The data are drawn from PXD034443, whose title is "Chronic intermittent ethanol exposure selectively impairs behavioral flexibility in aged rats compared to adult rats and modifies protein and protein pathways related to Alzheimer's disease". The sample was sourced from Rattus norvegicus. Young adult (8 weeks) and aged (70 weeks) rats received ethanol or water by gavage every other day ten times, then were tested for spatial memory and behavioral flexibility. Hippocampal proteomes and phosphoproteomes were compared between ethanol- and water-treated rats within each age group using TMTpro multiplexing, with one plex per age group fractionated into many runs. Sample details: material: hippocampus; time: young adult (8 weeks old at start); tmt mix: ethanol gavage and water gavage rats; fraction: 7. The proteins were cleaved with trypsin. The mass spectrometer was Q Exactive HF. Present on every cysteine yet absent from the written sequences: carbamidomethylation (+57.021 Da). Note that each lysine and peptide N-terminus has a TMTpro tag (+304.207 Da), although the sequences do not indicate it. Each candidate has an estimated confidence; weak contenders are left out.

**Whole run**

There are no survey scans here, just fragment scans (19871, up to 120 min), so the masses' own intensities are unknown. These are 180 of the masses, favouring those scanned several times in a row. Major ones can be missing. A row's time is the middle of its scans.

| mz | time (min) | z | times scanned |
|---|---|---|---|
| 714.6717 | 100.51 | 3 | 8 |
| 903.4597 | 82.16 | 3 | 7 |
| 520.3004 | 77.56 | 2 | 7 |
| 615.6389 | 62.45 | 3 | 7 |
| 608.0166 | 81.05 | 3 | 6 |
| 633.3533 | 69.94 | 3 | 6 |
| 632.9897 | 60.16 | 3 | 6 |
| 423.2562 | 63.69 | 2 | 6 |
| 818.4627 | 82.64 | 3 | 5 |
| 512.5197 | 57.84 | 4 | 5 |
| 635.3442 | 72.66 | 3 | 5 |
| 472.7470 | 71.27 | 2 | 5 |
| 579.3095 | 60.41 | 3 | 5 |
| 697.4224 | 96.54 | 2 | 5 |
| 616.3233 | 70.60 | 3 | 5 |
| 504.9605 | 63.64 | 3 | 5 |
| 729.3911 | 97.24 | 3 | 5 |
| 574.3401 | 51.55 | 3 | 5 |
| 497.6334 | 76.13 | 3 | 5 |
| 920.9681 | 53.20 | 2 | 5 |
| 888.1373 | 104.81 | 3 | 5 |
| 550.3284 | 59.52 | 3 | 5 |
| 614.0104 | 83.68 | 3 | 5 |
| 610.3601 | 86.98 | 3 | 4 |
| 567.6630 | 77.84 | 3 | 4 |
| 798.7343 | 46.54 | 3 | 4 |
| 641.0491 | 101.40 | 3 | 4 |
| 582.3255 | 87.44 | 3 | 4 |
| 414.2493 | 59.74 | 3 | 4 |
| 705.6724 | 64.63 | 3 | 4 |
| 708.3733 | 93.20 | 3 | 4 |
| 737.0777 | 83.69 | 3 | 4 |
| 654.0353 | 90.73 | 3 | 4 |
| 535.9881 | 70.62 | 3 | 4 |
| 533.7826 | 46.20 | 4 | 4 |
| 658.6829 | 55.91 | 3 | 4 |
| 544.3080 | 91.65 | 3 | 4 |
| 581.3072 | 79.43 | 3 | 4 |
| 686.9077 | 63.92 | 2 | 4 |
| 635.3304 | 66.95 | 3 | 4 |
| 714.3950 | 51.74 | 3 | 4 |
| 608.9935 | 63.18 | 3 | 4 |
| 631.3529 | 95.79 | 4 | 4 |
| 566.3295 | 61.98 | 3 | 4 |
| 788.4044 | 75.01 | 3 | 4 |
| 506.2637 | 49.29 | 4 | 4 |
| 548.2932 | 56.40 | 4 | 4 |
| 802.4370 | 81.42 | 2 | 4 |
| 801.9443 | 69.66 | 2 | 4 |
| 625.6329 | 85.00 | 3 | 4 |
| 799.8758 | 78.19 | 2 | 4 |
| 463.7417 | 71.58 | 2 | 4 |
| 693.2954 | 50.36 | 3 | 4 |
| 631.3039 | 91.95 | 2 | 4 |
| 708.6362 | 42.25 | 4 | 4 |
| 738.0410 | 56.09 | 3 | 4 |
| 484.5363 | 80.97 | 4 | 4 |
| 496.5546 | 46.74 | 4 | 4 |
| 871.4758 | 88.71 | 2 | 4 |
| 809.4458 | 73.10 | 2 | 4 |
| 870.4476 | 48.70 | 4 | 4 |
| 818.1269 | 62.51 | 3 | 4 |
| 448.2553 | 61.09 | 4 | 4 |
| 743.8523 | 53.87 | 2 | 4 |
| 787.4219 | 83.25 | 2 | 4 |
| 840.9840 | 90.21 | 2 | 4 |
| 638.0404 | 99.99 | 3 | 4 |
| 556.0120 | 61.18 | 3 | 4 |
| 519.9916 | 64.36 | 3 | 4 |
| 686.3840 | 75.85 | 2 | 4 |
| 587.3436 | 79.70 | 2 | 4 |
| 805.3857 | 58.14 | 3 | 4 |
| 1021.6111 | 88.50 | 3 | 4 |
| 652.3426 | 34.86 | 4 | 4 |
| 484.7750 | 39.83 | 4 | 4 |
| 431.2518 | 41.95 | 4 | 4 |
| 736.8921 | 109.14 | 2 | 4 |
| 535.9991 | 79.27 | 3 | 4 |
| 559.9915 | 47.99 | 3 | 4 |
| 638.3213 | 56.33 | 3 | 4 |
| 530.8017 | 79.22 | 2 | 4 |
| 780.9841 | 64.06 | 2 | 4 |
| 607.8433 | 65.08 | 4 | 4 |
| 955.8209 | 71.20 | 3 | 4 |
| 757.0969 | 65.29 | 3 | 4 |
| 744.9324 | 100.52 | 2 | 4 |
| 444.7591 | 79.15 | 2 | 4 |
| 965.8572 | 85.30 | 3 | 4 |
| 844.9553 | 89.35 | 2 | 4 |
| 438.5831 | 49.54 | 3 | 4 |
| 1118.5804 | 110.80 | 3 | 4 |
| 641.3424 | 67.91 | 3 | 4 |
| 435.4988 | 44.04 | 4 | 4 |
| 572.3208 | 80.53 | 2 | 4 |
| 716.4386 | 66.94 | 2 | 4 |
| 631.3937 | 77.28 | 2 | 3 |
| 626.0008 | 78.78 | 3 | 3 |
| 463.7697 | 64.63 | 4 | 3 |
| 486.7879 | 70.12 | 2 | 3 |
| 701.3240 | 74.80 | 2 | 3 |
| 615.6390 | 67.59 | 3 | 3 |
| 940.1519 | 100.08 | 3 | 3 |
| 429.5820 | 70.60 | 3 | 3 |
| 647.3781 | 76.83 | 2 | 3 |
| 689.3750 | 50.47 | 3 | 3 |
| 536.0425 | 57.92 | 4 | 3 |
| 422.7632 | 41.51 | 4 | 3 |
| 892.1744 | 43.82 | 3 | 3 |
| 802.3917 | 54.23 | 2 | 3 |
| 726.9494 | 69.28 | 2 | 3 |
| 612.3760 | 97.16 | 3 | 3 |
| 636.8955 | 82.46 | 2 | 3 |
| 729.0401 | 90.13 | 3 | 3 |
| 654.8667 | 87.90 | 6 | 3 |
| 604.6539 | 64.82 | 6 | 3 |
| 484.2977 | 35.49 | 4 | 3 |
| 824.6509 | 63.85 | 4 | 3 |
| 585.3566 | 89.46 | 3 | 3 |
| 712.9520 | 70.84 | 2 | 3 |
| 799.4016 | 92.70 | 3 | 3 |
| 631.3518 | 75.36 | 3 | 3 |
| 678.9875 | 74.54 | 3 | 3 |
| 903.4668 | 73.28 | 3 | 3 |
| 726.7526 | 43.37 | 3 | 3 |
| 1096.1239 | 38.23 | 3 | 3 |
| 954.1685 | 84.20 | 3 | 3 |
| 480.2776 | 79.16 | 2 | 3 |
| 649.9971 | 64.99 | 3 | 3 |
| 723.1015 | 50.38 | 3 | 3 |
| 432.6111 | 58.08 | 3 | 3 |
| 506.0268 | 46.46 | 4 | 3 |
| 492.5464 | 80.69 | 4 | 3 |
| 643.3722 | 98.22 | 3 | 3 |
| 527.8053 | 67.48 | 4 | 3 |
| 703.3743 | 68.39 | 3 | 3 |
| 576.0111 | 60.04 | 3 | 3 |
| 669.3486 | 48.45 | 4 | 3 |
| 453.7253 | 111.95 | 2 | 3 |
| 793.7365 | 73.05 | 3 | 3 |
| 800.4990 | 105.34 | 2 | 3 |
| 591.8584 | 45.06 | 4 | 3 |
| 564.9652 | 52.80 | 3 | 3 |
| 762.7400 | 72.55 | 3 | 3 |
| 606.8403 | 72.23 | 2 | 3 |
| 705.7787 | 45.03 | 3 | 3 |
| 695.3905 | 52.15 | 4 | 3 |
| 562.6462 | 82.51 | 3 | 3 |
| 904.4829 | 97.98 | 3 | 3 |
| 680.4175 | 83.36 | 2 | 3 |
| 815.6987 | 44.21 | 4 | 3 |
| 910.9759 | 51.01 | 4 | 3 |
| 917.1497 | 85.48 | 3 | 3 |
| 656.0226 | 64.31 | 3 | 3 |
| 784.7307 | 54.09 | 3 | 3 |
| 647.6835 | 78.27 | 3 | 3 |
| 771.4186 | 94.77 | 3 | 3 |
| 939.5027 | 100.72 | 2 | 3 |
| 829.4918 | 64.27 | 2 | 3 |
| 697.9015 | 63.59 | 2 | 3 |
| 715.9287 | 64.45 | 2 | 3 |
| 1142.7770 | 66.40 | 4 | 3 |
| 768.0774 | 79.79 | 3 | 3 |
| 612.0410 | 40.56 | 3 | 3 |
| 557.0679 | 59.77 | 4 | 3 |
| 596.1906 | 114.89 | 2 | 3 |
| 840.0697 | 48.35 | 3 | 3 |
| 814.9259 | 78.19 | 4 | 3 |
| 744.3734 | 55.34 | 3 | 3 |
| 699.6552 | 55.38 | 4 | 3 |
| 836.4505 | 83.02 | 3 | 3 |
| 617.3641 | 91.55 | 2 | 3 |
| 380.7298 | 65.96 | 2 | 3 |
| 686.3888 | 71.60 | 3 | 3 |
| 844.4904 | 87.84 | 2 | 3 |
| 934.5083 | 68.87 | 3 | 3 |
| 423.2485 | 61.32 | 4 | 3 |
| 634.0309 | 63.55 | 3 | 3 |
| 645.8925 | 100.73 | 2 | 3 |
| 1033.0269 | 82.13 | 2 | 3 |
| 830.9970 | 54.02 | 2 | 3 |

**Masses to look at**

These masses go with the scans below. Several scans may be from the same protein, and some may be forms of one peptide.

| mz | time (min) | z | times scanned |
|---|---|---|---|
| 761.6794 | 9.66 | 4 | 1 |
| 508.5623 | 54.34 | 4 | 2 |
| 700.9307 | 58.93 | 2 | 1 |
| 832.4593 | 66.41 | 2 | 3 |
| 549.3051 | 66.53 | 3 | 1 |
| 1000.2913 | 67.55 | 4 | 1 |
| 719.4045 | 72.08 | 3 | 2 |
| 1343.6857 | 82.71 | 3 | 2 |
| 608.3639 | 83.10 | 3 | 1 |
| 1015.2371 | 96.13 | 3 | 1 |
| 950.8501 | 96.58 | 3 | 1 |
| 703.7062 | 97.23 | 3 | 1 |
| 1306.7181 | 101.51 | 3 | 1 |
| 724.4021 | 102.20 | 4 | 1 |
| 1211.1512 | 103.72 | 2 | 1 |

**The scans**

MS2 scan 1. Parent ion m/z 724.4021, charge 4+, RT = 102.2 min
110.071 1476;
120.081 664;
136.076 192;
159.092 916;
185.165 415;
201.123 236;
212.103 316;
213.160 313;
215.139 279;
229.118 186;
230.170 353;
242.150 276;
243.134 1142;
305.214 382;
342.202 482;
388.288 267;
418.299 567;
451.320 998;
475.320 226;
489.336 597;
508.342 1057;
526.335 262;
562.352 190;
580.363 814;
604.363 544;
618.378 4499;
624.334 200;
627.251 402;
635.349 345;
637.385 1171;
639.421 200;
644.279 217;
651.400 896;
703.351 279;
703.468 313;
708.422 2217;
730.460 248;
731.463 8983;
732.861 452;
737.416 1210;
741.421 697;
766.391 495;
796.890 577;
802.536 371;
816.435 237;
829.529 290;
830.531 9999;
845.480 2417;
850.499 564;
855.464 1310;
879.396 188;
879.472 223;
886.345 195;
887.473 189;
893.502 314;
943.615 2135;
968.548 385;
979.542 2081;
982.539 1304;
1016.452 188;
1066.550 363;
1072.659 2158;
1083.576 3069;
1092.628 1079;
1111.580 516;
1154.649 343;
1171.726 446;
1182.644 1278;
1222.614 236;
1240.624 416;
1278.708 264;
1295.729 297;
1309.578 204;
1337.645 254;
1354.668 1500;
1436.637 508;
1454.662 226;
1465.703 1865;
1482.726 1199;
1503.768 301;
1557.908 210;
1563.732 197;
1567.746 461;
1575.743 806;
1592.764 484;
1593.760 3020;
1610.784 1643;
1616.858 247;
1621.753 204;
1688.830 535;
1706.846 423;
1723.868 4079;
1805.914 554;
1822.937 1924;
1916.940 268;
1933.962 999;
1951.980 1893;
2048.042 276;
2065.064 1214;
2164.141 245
Fragment ions: 451.320: y1+, 508.342: y2+, 637.385: y3+, 708.422: y4+, 845.480: y5+, 982.539: y6+, 1111.580: y7+, 1240.624: y8+, 1354.668: y9+, 1482.726: y10+, 1610.784: y11+, 1723.868: y12+, 1822.937: y13+, 1951.980: y14+, 2065.064: y15+, 2164.141: y16+, 418.299: b1+, 489.336: b2+, 618.378: b3+, 731.463: b4+, 830.531: b5+, 943.615: b6+, 1072.659: b7+, 1171.726: b8+, 1222.614: y8-H2O+, 1337.645: y9-NH3+, 1465.703: y10-NH3+, 732.861: y10-H2O++, 1592.764: y11-H2O+, 1593.760: y11-NH3+, 796.890: y11-H2O++, 1706.846: y12-NH3+, 1805.914: y13-NH3+, 1933.962: y14-H2O+, 2048.042: y15-NH3+, 703.468: a4+, 802.536: a5+, 185.165: int(LV-CO), 201.123: int(EV-CO), 213.160: int(LV), 215.139: int(EL-CO), 229.118: int(EV), 242.150: int(LQ), 243.134: int(EL), 342.202: int(ELV), 110.071: imm(H), 305.214: cleaved tag
First choice: LAELVIEVLQQNEEHHAEGK [firm, 99%]

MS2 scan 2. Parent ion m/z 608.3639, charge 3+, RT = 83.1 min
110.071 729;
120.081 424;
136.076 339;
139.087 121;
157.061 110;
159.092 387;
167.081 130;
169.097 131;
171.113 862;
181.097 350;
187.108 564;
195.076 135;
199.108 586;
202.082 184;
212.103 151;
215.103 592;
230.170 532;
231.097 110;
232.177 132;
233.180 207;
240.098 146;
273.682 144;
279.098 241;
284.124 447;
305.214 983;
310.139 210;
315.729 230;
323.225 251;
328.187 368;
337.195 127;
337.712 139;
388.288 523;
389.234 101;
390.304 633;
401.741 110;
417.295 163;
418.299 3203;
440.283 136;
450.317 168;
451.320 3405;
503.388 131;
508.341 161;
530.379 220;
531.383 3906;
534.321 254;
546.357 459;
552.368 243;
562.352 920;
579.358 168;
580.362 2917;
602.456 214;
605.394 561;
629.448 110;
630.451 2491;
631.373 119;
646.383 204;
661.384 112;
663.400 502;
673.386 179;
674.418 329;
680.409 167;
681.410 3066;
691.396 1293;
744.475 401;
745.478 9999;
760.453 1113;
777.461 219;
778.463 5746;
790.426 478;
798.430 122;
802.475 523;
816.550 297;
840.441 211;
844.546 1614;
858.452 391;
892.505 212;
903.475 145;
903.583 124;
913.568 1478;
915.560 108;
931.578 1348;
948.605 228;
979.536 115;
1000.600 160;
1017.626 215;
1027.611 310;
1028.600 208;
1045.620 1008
Fragment ions: 451.320: y1+, 580.362: y2+, 681.410: y3+, 778.463: y4+, 892.505: y5+, 979.536: y6+, 418.299: b1+, 531.383: b2+, 630.451: b3+, 745.478: b4+, 844.546: b5+, 931.578: b6+, 1045.620: b7+, 562.352: y2-H2O+, 663.400: y3-H2O+, 760.453: y4-H2O+, 913.568: b6-H2O+, 1027.611: b7-H2O+, 1028.600: b7-NH3+, 390.304: a1+, 503.388: a2+, 602.456: a3+, 816.550: a5+, 903.583: a6+, 1017.626: a7+, 169.097: int(VS-H2O), 171.113: int(PT-CO), 181.097: int(PT-H2O), 187.108: int(VS), 199.108: int(PT), 202.082: int(SN), 212.103: int(NP), 215.103: int(VD), 231.097: int(TE), 328.187: int(LVD), 305.214: cleaved tag
First choice: ILVDVSNPTEK [firm, 99%]

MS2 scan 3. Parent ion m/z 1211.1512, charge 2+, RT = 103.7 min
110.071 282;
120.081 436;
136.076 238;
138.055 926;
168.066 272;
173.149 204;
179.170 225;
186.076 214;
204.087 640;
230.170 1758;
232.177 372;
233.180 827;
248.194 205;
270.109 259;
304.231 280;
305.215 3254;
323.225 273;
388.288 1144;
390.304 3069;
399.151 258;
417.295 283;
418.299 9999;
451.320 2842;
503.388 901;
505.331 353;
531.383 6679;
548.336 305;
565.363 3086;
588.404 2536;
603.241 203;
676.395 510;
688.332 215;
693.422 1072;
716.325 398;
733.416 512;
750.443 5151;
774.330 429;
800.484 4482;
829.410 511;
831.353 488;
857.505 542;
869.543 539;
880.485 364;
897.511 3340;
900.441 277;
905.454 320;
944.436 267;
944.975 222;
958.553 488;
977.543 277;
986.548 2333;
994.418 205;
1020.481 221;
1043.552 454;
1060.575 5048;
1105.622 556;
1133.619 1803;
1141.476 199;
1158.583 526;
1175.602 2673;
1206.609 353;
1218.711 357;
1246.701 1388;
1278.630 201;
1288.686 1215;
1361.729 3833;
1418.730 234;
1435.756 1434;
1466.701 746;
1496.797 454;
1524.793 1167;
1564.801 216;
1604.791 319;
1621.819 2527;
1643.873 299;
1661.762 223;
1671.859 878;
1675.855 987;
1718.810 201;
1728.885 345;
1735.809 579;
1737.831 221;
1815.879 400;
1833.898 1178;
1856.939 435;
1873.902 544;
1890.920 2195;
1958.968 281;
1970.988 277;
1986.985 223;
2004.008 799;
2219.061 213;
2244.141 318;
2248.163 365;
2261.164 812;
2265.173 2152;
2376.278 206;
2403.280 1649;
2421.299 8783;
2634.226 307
Fragment ions: 451.320: y1+, 565.363: y2+, 693.422: y3+, 750.443: y4+, 897.511: y5+, 1060.575: y6+, 1175.602: y7+, 1288.686: y8+, 1435.756: y9+, 1564.801: y10+, 1621.819: y11+, 1833.898: y13+, 1890.920: y14+, 2004.008: y15+, 418.299: b1+, 531.383: b2+, 588.404: b3+, 800.484: b5+, 857.505: b6+, 986.548: b7+, 1133.619: b8+, 1246.701: b9+, 1361.729: b10+, 1524.793: b11+, 1671.859: b12+, 1728.885: b13+, 1856.939: b14+, 1970.988: b15+, 548.336: y2-NH3+, 676.395: y3-NH3+, 733.416: y4-NH3+, 880.485: y5-NH3+, 1043.552: y6-NH3+, 1158.583: y7-NH3+, 1418.730: y9-NH3+, 1604.791: y11-NH3+, 1815.879: y13-H2O+, 1873.902: y14-NH3+, 1986.985: y15-NH3+, 390.304: a1+, 503.388: a2+, 958.553: a7+, 1105.622: a8+, 1218.711: a9+, 1496.797: a11+, 1643.873: a12+, 2421.299: p+, 270.109: int(GPD), 399.151: int(PDGE), 120.081: imm(F), 136.076: imm(Y), 305.215: cleaved tag
First choice: LIGPDGEFLDYFGQNK [firm, 99%]

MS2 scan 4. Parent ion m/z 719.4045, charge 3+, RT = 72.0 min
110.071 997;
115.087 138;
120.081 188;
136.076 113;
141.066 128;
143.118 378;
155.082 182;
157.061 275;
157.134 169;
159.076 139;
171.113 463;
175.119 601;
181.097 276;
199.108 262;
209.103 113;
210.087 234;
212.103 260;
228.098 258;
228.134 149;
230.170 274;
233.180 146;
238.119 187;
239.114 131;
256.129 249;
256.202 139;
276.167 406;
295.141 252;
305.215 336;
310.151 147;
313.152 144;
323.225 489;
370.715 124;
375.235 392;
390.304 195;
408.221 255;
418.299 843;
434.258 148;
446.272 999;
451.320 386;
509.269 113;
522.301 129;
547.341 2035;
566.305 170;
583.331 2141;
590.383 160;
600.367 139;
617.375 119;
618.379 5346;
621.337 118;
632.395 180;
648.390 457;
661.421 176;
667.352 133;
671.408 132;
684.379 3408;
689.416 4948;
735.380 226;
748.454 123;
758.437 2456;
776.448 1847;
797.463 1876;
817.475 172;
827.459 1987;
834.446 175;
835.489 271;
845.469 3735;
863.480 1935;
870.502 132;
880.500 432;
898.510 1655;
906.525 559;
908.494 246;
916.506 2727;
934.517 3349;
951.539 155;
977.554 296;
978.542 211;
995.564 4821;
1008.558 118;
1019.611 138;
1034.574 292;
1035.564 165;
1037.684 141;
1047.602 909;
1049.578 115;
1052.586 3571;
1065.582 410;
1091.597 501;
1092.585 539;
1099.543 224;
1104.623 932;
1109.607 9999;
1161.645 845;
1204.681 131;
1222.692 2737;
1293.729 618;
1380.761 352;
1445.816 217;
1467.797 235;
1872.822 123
Fragment ions: 175.119: y1+, 276.167: y2+, 375.235: y3+, 446.272: y4+, 583.331: y5+, 684.379: y6+, 797.463: y7+, 898.510: y8+, 995.564: y9+, 1052.586: y10+, 1109.607: y11+, 1222.692: y12+, 1293.729: y13+, 1380.761: y14+, 1467.797: y15+, 418.299: b1+, 547.341: b2+, 618.379: b3+, 689.416: b4+, 776.448: b5+, 863.480: b6+, 934.517: b7+, 1047.602: b8+, 1104.623: b9+, 1161.645: b10+, 566.305: y5-NH3+, 667.352: y6-NH3+, 880.500: y8-H2O+, 977.554: y9-H2O+, 978.542: y9-NH3+, 1034.574: y10-H2O+, 1035.564: y10-NH3+, 1091.597: y11-H2O+, 1092.585: y11-NH3+, 1204.681: y12-H2O+, 600.367: b3-H2O+, 671.408: b4-H2O+, 758.437: b5-H2O+, 845.469: b6-H2O+, 916.506: b7-H2O+, 390.304: a1+, 590.383: a3+, 661.421: a4+, 748.454: a5+, 835.489: a6+, 906.525: a7+, 1019.611: a8+, 141.066: int(AS-H2O), 143.118: int(LG-CO), 155.082: int(GP), 159.076: int(AS), 171.113: int(LG), 181.097: int(PT-H2O), 199.108: int(PT), 209.103: int(HA), 212.103: int(GGP), 228.134: int(LGG), 238.119: int(GPT-H2O), 239.114: int(TH), 256.129: int(GPT), 310.151: int(THA), 313.152: int(GGPT), 621.337: int(PTLTHA), 110.071: imm(H), 305.215: cleaved tag
First choice: LEAASSALGGPTLTHAVTR [firm, 99%]

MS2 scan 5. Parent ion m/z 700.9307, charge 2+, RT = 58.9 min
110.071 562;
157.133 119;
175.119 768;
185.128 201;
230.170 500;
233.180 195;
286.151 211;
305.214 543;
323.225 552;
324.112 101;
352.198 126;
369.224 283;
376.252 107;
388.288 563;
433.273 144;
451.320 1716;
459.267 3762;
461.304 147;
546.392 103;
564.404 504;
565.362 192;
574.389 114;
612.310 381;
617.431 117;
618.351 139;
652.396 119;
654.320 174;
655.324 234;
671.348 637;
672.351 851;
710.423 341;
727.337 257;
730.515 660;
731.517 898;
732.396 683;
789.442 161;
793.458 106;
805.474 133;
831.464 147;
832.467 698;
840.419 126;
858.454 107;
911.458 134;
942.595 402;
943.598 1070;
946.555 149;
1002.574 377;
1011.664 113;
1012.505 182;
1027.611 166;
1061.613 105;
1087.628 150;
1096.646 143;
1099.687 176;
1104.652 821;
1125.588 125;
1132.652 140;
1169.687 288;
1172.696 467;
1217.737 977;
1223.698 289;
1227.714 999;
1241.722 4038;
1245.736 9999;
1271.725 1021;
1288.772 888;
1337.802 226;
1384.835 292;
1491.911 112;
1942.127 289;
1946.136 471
Fragment ions: none made
First choice: unassigned

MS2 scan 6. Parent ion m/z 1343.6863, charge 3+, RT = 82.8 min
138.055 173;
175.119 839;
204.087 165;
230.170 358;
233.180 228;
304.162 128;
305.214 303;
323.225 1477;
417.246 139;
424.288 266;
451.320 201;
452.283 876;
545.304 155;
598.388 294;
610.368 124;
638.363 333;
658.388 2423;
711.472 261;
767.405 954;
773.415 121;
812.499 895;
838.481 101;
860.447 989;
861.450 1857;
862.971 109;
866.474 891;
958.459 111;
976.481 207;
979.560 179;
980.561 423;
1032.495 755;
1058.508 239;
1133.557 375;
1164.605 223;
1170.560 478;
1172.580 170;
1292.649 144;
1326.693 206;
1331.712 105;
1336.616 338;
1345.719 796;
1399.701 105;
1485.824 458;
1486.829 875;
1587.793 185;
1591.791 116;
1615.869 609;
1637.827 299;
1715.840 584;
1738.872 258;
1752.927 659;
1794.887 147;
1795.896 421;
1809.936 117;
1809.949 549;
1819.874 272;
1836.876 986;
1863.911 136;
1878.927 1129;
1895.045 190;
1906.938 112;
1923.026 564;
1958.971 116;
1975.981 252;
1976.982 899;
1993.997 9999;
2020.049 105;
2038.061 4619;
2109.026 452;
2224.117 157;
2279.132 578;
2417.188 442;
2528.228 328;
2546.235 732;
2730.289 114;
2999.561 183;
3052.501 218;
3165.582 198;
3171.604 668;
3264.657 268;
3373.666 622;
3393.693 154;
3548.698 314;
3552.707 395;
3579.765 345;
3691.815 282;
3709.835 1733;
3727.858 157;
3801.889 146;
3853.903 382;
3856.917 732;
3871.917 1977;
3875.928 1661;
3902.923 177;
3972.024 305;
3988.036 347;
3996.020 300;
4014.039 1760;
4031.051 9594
Fragment ions: none made
First choice: no peptide assigned

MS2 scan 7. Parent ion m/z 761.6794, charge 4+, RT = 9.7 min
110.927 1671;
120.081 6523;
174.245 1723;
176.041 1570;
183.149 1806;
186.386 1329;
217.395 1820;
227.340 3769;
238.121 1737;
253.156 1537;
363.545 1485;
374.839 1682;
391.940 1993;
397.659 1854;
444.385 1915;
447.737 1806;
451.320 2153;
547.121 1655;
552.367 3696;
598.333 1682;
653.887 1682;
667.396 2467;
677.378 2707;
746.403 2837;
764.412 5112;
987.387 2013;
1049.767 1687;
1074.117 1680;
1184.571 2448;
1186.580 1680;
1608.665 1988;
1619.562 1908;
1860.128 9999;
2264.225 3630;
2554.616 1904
Fragment ions: 451.320: y1+, 552.367: y2+, 667.396: y3+, 1860.128: y14+, 677.378: b4+, 764.412: b5+, 1184.571: b9+, 2264.225: b19+, 746.403: b5-H2O+, 120.081: imm(F)
First choice: AATESFASDPILYRPVAVALDTK [good, 90%]

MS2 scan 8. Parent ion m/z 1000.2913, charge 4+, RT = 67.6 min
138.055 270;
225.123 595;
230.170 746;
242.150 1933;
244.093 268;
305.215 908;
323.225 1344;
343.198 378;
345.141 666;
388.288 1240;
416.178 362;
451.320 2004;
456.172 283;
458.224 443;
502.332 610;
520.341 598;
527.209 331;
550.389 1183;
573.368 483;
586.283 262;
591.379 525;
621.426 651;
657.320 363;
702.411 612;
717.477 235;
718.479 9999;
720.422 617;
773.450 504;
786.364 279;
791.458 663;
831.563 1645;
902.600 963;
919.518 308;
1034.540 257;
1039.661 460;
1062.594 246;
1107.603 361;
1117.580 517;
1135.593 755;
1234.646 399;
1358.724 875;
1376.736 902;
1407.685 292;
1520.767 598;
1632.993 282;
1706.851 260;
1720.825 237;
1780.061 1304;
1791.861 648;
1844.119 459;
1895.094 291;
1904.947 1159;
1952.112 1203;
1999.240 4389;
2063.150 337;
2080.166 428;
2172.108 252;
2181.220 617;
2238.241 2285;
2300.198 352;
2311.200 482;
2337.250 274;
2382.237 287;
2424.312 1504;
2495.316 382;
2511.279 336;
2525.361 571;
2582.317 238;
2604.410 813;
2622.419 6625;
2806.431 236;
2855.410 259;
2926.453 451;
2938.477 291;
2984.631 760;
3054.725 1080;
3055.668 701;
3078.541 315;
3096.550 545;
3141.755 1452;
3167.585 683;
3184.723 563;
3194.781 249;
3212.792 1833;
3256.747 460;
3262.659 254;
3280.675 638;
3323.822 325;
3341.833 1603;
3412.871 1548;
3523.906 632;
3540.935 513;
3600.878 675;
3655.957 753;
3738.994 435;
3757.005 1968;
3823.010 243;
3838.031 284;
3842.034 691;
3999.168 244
Fragment ions: 451.320: y1+, 550.389: y2+, 621.426: y3+, 718.479: y4+, 831.563: y5+, 902.600: y6+, 1039.661: y7+, 3096.550: b23+, 3167.585: b24+, 3280.675: b25+, 2300.198: y19-H2O+, 3078.541: b23-H2O+, 3262.659: b25-H2O+, 345.141: int(QTD), 416.178: int(TDQA), 573.368: int(ASK-H2O), 591.379: int(ASK), 720.422: int(EASK), 305.215: cleaved tag
First choice: LQTDQAEASKPTWGTQGDFSTTHALPAVK [good, 90%]

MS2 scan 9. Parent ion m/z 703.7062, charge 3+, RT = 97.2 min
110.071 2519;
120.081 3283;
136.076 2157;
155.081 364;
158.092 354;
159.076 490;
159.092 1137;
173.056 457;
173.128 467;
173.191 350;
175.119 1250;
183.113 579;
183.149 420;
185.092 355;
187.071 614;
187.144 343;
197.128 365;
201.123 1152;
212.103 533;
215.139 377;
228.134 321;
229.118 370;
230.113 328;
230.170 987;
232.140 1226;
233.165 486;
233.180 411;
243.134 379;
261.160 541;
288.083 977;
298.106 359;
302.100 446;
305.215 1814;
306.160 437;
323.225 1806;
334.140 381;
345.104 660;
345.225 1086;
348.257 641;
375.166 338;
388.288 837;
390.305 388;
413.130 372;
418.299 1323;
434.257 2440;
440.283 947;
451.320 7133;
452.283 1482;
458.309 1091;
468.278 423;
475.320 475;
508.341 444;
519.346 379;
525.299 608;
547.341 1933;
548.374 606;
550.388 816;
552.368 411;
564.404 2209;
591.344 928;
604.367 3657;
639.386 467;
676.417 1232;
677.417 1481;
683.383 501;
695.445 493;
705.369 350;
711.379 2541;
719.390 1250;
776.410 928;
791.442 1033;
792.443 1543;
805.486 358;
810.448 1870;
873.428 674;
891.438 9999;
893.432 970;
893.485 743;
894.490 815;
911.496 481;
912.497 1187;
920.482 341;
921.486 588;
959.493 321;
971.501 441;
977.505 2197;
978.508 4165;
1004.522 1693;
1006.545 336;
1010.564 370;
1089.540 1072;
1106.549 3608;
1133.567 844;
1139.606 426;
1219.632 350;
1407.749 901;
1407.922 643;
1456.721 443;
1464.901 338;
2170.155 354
Fragment ions: 451.320: y1+, 564.404: y2+, 695.445: y3+, 468.278: b1+, 525.299: b2+, 711.379: b3+, 810.448: b4+, 911.496: b5+, 1010.564: b6+, 1139.606: b7+, 792.443: b4-H2O+, 893.485: b5-H2O+, 440.283: a1+, 683.383: a3+, 136.076: imm(Y), 159.092: imm(W), 305.215: cleaved tag, 894.490: b5-H2O+ iso1
First choice: YGWVTVECDMLK [firm, 99%]

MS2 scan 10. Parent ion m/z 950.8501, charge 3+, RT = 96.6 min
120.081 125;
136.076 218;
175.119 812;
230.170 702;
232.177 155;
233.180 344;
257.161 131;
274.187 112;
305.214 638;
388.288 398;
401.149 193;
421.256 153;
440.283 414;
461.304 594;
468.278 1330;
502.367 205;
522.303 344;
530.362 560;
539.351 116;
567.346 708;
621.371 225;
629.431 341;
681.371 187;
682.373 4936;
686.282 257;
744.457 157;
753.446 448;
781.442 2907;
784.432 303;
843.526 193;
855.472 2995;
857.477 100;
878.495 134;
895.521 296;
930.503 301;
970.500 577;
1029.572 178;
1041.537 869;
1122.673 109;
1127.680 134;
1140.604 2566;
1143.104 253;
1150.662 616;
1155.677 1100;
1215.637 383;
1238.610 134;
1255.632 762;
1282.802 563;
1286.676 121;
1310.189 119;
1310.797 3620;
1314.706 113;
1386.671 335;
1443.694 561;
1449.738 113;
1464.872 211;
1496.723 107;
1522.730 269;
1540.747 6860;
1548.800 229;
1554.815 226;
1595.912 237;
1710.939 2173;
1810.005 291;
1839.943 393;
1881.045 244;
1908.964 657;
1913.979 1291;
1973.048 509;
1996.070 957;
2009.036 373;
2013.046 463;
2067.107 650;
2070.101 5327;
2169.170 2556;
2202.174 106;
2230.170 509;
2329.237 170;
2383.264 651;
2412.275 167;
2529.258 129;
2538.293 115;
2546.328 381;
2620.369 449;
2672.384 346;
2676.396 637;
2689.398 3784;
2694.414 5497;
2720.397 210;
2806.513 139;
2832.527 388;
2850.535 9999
Fragment ions: 175.119: y1+, 274.187: y2+, 421.256: y3+, 522.303: y4+, 621.371: y5+, 784.432: y6+, 855.472: y7+, 970.500: y8+, 1041.537: y9+, 1140.604: y10+, 1255.632: y11+, 1386.671: y12+, 1443.694: y13+, 1540.747: y14+, 1973.048: y15+, 2070.101: y16+, 2169.170: y17+, 2383.264: y19+, 468.278: b1+, 567.346: b2+, 682.373: b3+, 781.442: b4+, 878.495: b5+, 1310.797: b6+, 1464.872: b8+, 1595.912: b9+, 1710.939: b10+, 1810.005: b11+, 1881.045: b12+, 1996.070: b13+, 2067.107: b14+, 2230.170: b15+, 2329.237: b16+, 1215.637: b17++, 257.161: y2-NH3+, 1238.610: y11-NH3+, 1522.730: y14-H2O+, 2412.275: b17-H2O+, 440.283: a1+, 539.351: a2+, 753.446: a4+, 1282.802: a6+, 2202.174: a15+, 2850.535: p+, 401.149: int(PGMD), 502.367: int(PK-CO), 530.362: int(PK), 629.431: int(VPK), 744.457: int(DVPK), 930.503: int(PKPGMD), 120.081: imm(F), 136.076: imm(Y), 305.214: cleaved tag
First choice: YVDVPKPGMDVADAYVTFVR [firm, 99%]

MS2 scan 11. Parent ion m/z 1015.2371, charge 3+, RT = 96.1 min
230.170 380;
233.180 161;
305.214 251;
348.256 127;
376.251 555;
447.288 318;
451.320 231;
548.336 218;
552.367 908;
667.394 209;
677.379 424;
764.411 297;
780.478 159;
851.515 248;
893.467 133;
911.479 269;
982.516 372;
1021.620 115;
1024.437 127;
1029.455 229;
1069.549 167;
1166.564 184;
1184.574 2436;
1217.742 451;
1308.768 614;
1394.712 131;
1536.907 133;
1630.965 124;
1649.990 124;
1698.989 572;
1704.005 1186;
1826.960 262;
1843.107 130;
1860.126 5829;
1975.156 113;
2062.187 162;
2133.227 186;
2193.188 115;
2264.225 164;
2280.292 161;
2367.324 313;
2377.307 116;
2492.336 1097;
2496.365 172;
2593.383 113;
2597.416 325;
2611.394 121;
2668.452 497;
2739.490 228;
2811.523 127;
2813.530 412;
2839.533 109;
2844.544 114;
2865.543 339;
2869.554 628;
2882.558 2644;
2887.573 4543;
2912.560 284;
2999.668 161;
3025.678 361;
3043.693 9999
Same neutral mass as scan 7, in a different charge state, but 86 min later. The peaks in common include scan 7's b4+, b5+, b9+, b19+, y1+, y2+, y3+ and y14+.
Fragment ions: 451.320: y1+, 552.367: y2+, 667.394: y3+, 780.478: y4+, 851.515: y5+, 1021.620: y7+, 1217.742: y9+, 1536.907: y11+, 1649.990: y12+, 1860.126: y14+, 1975.156: y15+, 2062.187: y16+, 2133.227: y17+, 2280.292: y18+, 2367.324: y19+, 2496.365: y20+, 2597.416: y21+, 2668.452: y22+, 376.251: b1+, 447.288: b2+, 548.336: b3+, 677.379: b4+, 764.411: b5+, 911.479: b6+, 982.516: b7+, 1069.549: b8+, 1184.574: b9+, 1394.712: b11+, 1826.960: b14+, 2193.188: b18+, 2264.225: b19+, 2377.307: b20+, 2492.336: b21+, 2593.383: b22+, 1843.107: y14-NH3+, 893.467: b6-H2O+, 1166.564: b9-H2O+, 348.256: a1+, 3043.693: p+, 305.214: cleaved tag
First choice: AATESFASDPILYRPVAVALDTK [firm, 99%]

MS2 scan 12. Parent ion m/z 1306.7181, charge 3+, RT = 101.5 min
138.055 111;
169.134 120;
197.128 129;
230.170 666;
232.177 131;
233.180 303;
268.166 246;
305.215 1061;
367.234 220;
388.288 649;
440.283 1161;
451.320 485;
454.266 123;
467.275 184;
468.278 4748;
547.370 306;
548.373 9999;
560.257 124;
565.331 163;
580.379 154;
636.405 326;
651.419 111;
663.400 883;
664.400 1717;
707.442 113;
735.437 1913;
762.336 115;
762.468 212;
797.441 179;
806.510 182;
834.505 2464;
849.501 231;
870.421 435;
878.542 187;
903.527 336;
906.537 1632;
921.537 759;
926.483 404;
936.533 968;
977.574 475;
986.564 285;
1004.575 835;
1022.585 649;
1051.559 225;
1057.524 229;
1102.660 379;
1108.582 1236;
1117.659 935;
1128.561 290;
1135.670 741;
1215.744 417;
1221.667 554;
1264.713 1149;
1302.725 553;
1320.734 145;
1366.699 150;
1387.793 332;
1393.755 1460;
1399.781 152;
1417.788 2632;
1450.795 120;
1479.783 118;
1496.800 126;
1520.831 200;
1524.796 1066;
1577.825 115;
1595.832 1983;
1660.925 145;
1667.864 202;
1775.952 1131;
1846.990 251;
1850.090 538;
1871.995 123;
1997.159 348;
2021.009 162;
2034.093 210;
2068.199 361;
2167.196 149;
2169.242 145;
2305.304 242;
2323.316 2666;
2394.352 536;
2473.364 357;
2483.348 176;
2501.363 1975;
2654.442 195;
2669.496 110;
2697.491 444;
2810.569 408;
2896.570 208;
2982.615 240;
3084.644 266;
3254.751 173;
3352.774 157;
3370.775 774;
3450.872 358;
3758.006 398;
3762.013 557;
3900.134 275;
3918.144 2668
Fragment ions: 451.320: y1+, 548.373: y2+, 663.400: y3+, 762.468: y4+, 849.501: y5+, 936.533: y6+, 1051.559: y7+, 1108.582: y8+, 1221.667: y9+, 1320.734: y10+, 1417.788: y11+, 1850.090: y12+, 1997.159: y13+, 2068.199: y14+, 2169.242: y15+, 2323.316: y17+, 2394.352: y18+, 2654.442: y20+, 2896.570: y22+, 3084.644: y24+, 3254.751: y26+, 3450.872: y28+, 468.278: b1+, 565.331: b2+, 664.400: b3+, 735.437: b4+, 834.505: b5+, 921.537: b6+, 1022.585: b7+, 1135.670: b8+, 1264.713: b9+, 1393.755: b10+, 1524.796: b11+, 1595.832: b12+, 2501.363: b18+, 2697.491: b20+, 2810.569: b21+, 2982.615: b23+, 3370.775: b27+, 1302.725: y10-H2O+, 1399.781: y11-H2O+, 2305.304: y17-H2O+, 903.527: b6-H2O+, 1004.575: b7-H2O+, 1117.659: b8-H2O+, 1577.825: b12-H2O+, 2483.348: b18-H2O+, 3352.774: b27-H2O+, 440.283: a1+, 636.405: a3+, 707.442: a4+, 806.510: a5+, 1496.800: a11+, 2473.364: a18+, 2669.496: a20+, 3918.144: p+, 169.134: int(PV-CO), 197.128: int(PV), 268.166: int(PVA), 367.234: int(PVAV), 454.266: int(PVAVS), 580.379: int(FK), 651.419: int(AFK), 906.537: int(PGTAFK), 305.215: cleaved tag
First choice: YPVAVSTLEEMAPGTAFKPVIGDSSVDPK [firm, 99%]

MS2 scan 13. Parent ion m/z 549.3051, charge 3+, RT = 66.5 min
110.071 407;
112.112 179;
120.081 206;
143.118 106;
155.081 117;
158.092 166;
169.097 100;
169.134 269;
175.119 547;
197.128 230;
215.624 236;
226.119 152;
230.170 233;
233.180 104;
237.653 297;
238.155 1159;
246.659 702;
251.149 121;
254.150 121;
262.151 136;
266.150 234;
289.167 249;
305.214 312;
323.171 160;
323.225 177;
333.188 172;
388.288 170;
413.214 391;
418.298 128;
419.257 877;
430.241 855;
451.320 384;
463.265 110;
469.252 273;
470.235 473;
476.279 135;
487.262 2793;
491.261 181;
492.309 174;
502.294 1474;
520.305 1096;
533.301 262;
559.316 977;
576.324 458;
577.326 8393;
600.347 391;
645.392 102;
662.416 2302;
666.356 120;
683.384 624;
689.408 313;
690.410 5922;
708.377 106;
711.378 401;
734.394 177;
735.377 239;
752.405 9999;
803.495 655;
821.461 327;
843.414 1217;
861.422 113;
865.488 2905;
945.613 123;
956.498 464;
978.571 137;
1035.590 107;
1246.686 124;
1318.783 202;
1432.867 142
Fragment ions: 175.119: y1+, 262.151: y2+, 333.188: y3+, 430.241: y4+, 215.624: y4++, 487.262: y5+, 600.347: y6+, 683.384: y7+, 843.414: y8+, 956.498: y9+, 419.257: b1+, 520.305: b2+, 577.326: b3+, 690.410: b4+, 803.495: b5+, 158.092: y1-NH3+, 413.214: y4-NH3+, 469.252: y5-H2O+, 470.235: y5-NH3+, 666.356: y7-NH3+, 502.294: b2-H2O+, 559.316: b3-H2O+, 492.309: a2+, 662.416: a4+, 155.081: int(GP), 169.097: int(PA), 169.134: int(T(-h2o)I-CO), 197.128: int(T(-h2o)I), 226.119: int(GPA), 254.150: int(T(-h2o)IG), 305.214: cleaved tag
First choice: NTGIICT(-h2o)IGPASR [good, 90%]

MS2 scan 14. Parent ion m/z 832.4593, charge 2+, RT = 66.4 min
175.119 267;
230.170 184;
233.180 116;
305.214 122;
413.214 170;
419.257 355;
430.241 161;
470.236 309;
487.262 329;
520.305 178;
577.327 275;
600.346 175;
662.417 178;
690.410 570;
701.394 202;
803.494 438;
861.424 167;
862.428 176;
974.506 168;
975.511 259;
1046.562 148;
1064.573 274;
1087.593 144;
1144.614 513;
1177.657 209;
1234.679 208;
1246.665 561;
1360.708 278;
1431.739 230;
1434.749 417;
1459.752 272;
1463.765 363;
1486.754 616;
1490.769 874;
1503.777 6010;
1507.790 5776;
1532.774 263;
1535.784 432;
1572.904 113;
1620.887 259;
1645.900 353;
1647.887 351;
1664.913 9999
Against scan 13, the neutral mass is about 18.01 Da heavier. Recurring here: that scan's b2+, b3+, b4+, b5+, y1+, y4+, y5+ and y6+. Moved by the same mass: scan 13's y7+ to 701.394, y8+ to 861.424, y9+ to 974.506.
Fragment ions: 175.119: y1+, 430.241: y4+, 487.262: y5+, 600.346: y6+, 701.394: y7+, 861.424: y8+, 974.506: y9+, 1087.593: y10+, 1144.614: y11+, 419.257: b1+, 520.305: b2+, 577.327: b3+, 690.410: b4+, 803.494: b5+, 1064.573: b7+, 1177.657: b8+, 1234.679: b9+, 413.214: y4-NH3+, 470.236: y5-NH3+, 1046.562: b7-H2O+, 662.417: a4+, 305.214: cleaved tag, 862.428: y8+ iso1
First choice: NTGIICTIGPASR [firm, 99%]

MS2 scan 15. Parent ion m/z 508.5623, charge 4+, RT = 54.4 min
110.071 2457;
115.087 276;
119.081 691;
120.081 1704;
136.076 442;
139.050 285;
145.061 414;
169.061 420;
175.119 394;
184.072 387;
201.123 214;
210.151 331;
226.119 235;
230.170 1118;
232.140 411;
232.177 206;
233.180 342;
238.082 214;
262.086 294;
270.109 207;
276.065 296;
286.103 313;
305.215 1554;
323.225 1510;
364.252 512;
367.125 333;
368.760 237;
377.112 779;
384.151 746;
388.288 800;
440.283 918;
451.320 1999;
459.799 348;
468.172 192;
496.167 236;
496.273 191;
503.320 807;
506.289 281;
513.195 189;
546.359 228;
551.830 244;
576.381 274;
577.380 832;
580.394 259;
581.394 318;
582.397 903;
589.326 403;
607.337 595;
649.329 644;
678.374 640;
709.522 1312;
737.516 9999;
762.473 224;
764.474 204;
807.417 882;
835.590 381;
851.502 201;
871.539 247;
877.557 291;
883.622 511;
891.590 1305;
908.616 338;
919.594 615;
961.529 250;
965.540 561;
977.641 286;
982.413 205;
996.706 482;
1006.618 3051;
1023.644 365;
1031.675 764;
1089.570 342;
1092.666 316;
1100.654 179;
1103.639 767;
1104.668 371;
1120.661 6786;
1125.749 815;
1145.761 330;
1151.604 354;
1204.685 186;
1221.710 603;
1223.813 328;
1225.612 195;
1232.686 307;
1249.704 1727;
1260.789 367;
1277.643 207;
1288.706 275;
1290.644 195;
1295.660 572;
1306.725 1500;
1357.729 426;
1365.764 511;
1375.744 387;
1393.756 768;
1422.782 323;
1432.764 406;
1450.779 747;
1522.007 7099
Fragment ions: 451.320: y1+, 883.622: y2+, 996.706: y3+, 1125.749: y4+, 506.289: b3+, 607.337: b4+, 678.374: b5+, 807.417: b6+, 589.326: b4-H2O+, 305.215: cleaved tag
First choice: GSGTAEVELKK [good, 90%]

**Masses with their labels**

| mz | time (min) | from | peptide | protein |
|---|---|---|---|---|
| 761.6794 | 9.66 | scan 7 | AATESFASDPILYRPVAVALDTK | Pkm |
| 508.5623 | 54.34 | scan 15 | GSGTAEVELKK | Pkm |
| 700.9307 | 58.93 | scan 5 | unknown | - |
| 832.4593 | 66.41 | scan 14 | NTGIICTIGPASR | Pkm |
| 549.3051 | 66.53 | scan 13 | NTGIICT(-h2o)IGPASR | Pkm |
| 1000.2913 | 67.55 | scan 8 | LQTDQAEASKPTWGTQGDFSTTHALPAVK | Cadps |
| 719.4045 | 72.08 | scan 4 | LEAASSALGGPTLTHAVTR | Usp24 |
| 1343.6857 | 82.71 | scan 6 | unknown | - |
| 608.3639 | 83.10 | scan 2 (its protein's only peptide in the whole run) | ILVDVSNPTEK | Steap3 (rests on one peptide) |
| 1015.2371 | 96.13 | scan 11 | AATESFASDPILYRPVAVALDTK | Pkm |
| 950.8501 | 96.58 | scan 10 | YVDVPKPGMDVADAYVTFVR | Cadps |
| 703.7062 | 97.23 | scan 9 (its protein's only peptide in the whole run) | YGWVTVECDMLK | Zc3hc1 (rests on one peptide) |
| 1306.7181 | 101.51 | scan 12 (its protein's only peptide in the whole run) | YPVAVSTLEEMAPGTAFKPVIGDSSVDPK | Dhtkd1 (rests on one peptide) |
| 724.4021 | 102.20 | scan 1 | LAELVIEVLQQNEEHHAEGK | a variant or close relative of Cadps |
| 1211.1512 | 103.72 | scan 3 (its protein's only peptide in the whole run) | LIGPDGEFLDYFGQNK | Sco1 (rests on one peptide) |

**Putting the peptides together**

- Scans 1, 8 and 10: 3 peptides of Calcium-dependent secretion activator 1 (Cadps, Q62717) or of its close relatives.
- Scans 7, 11, 13, 14 and 15: 3 peptides of Pyruvate kinase PKM (Pkm, P11980). These scans cover residues 44-56, 93-115 and 126-136 of its 531 residues.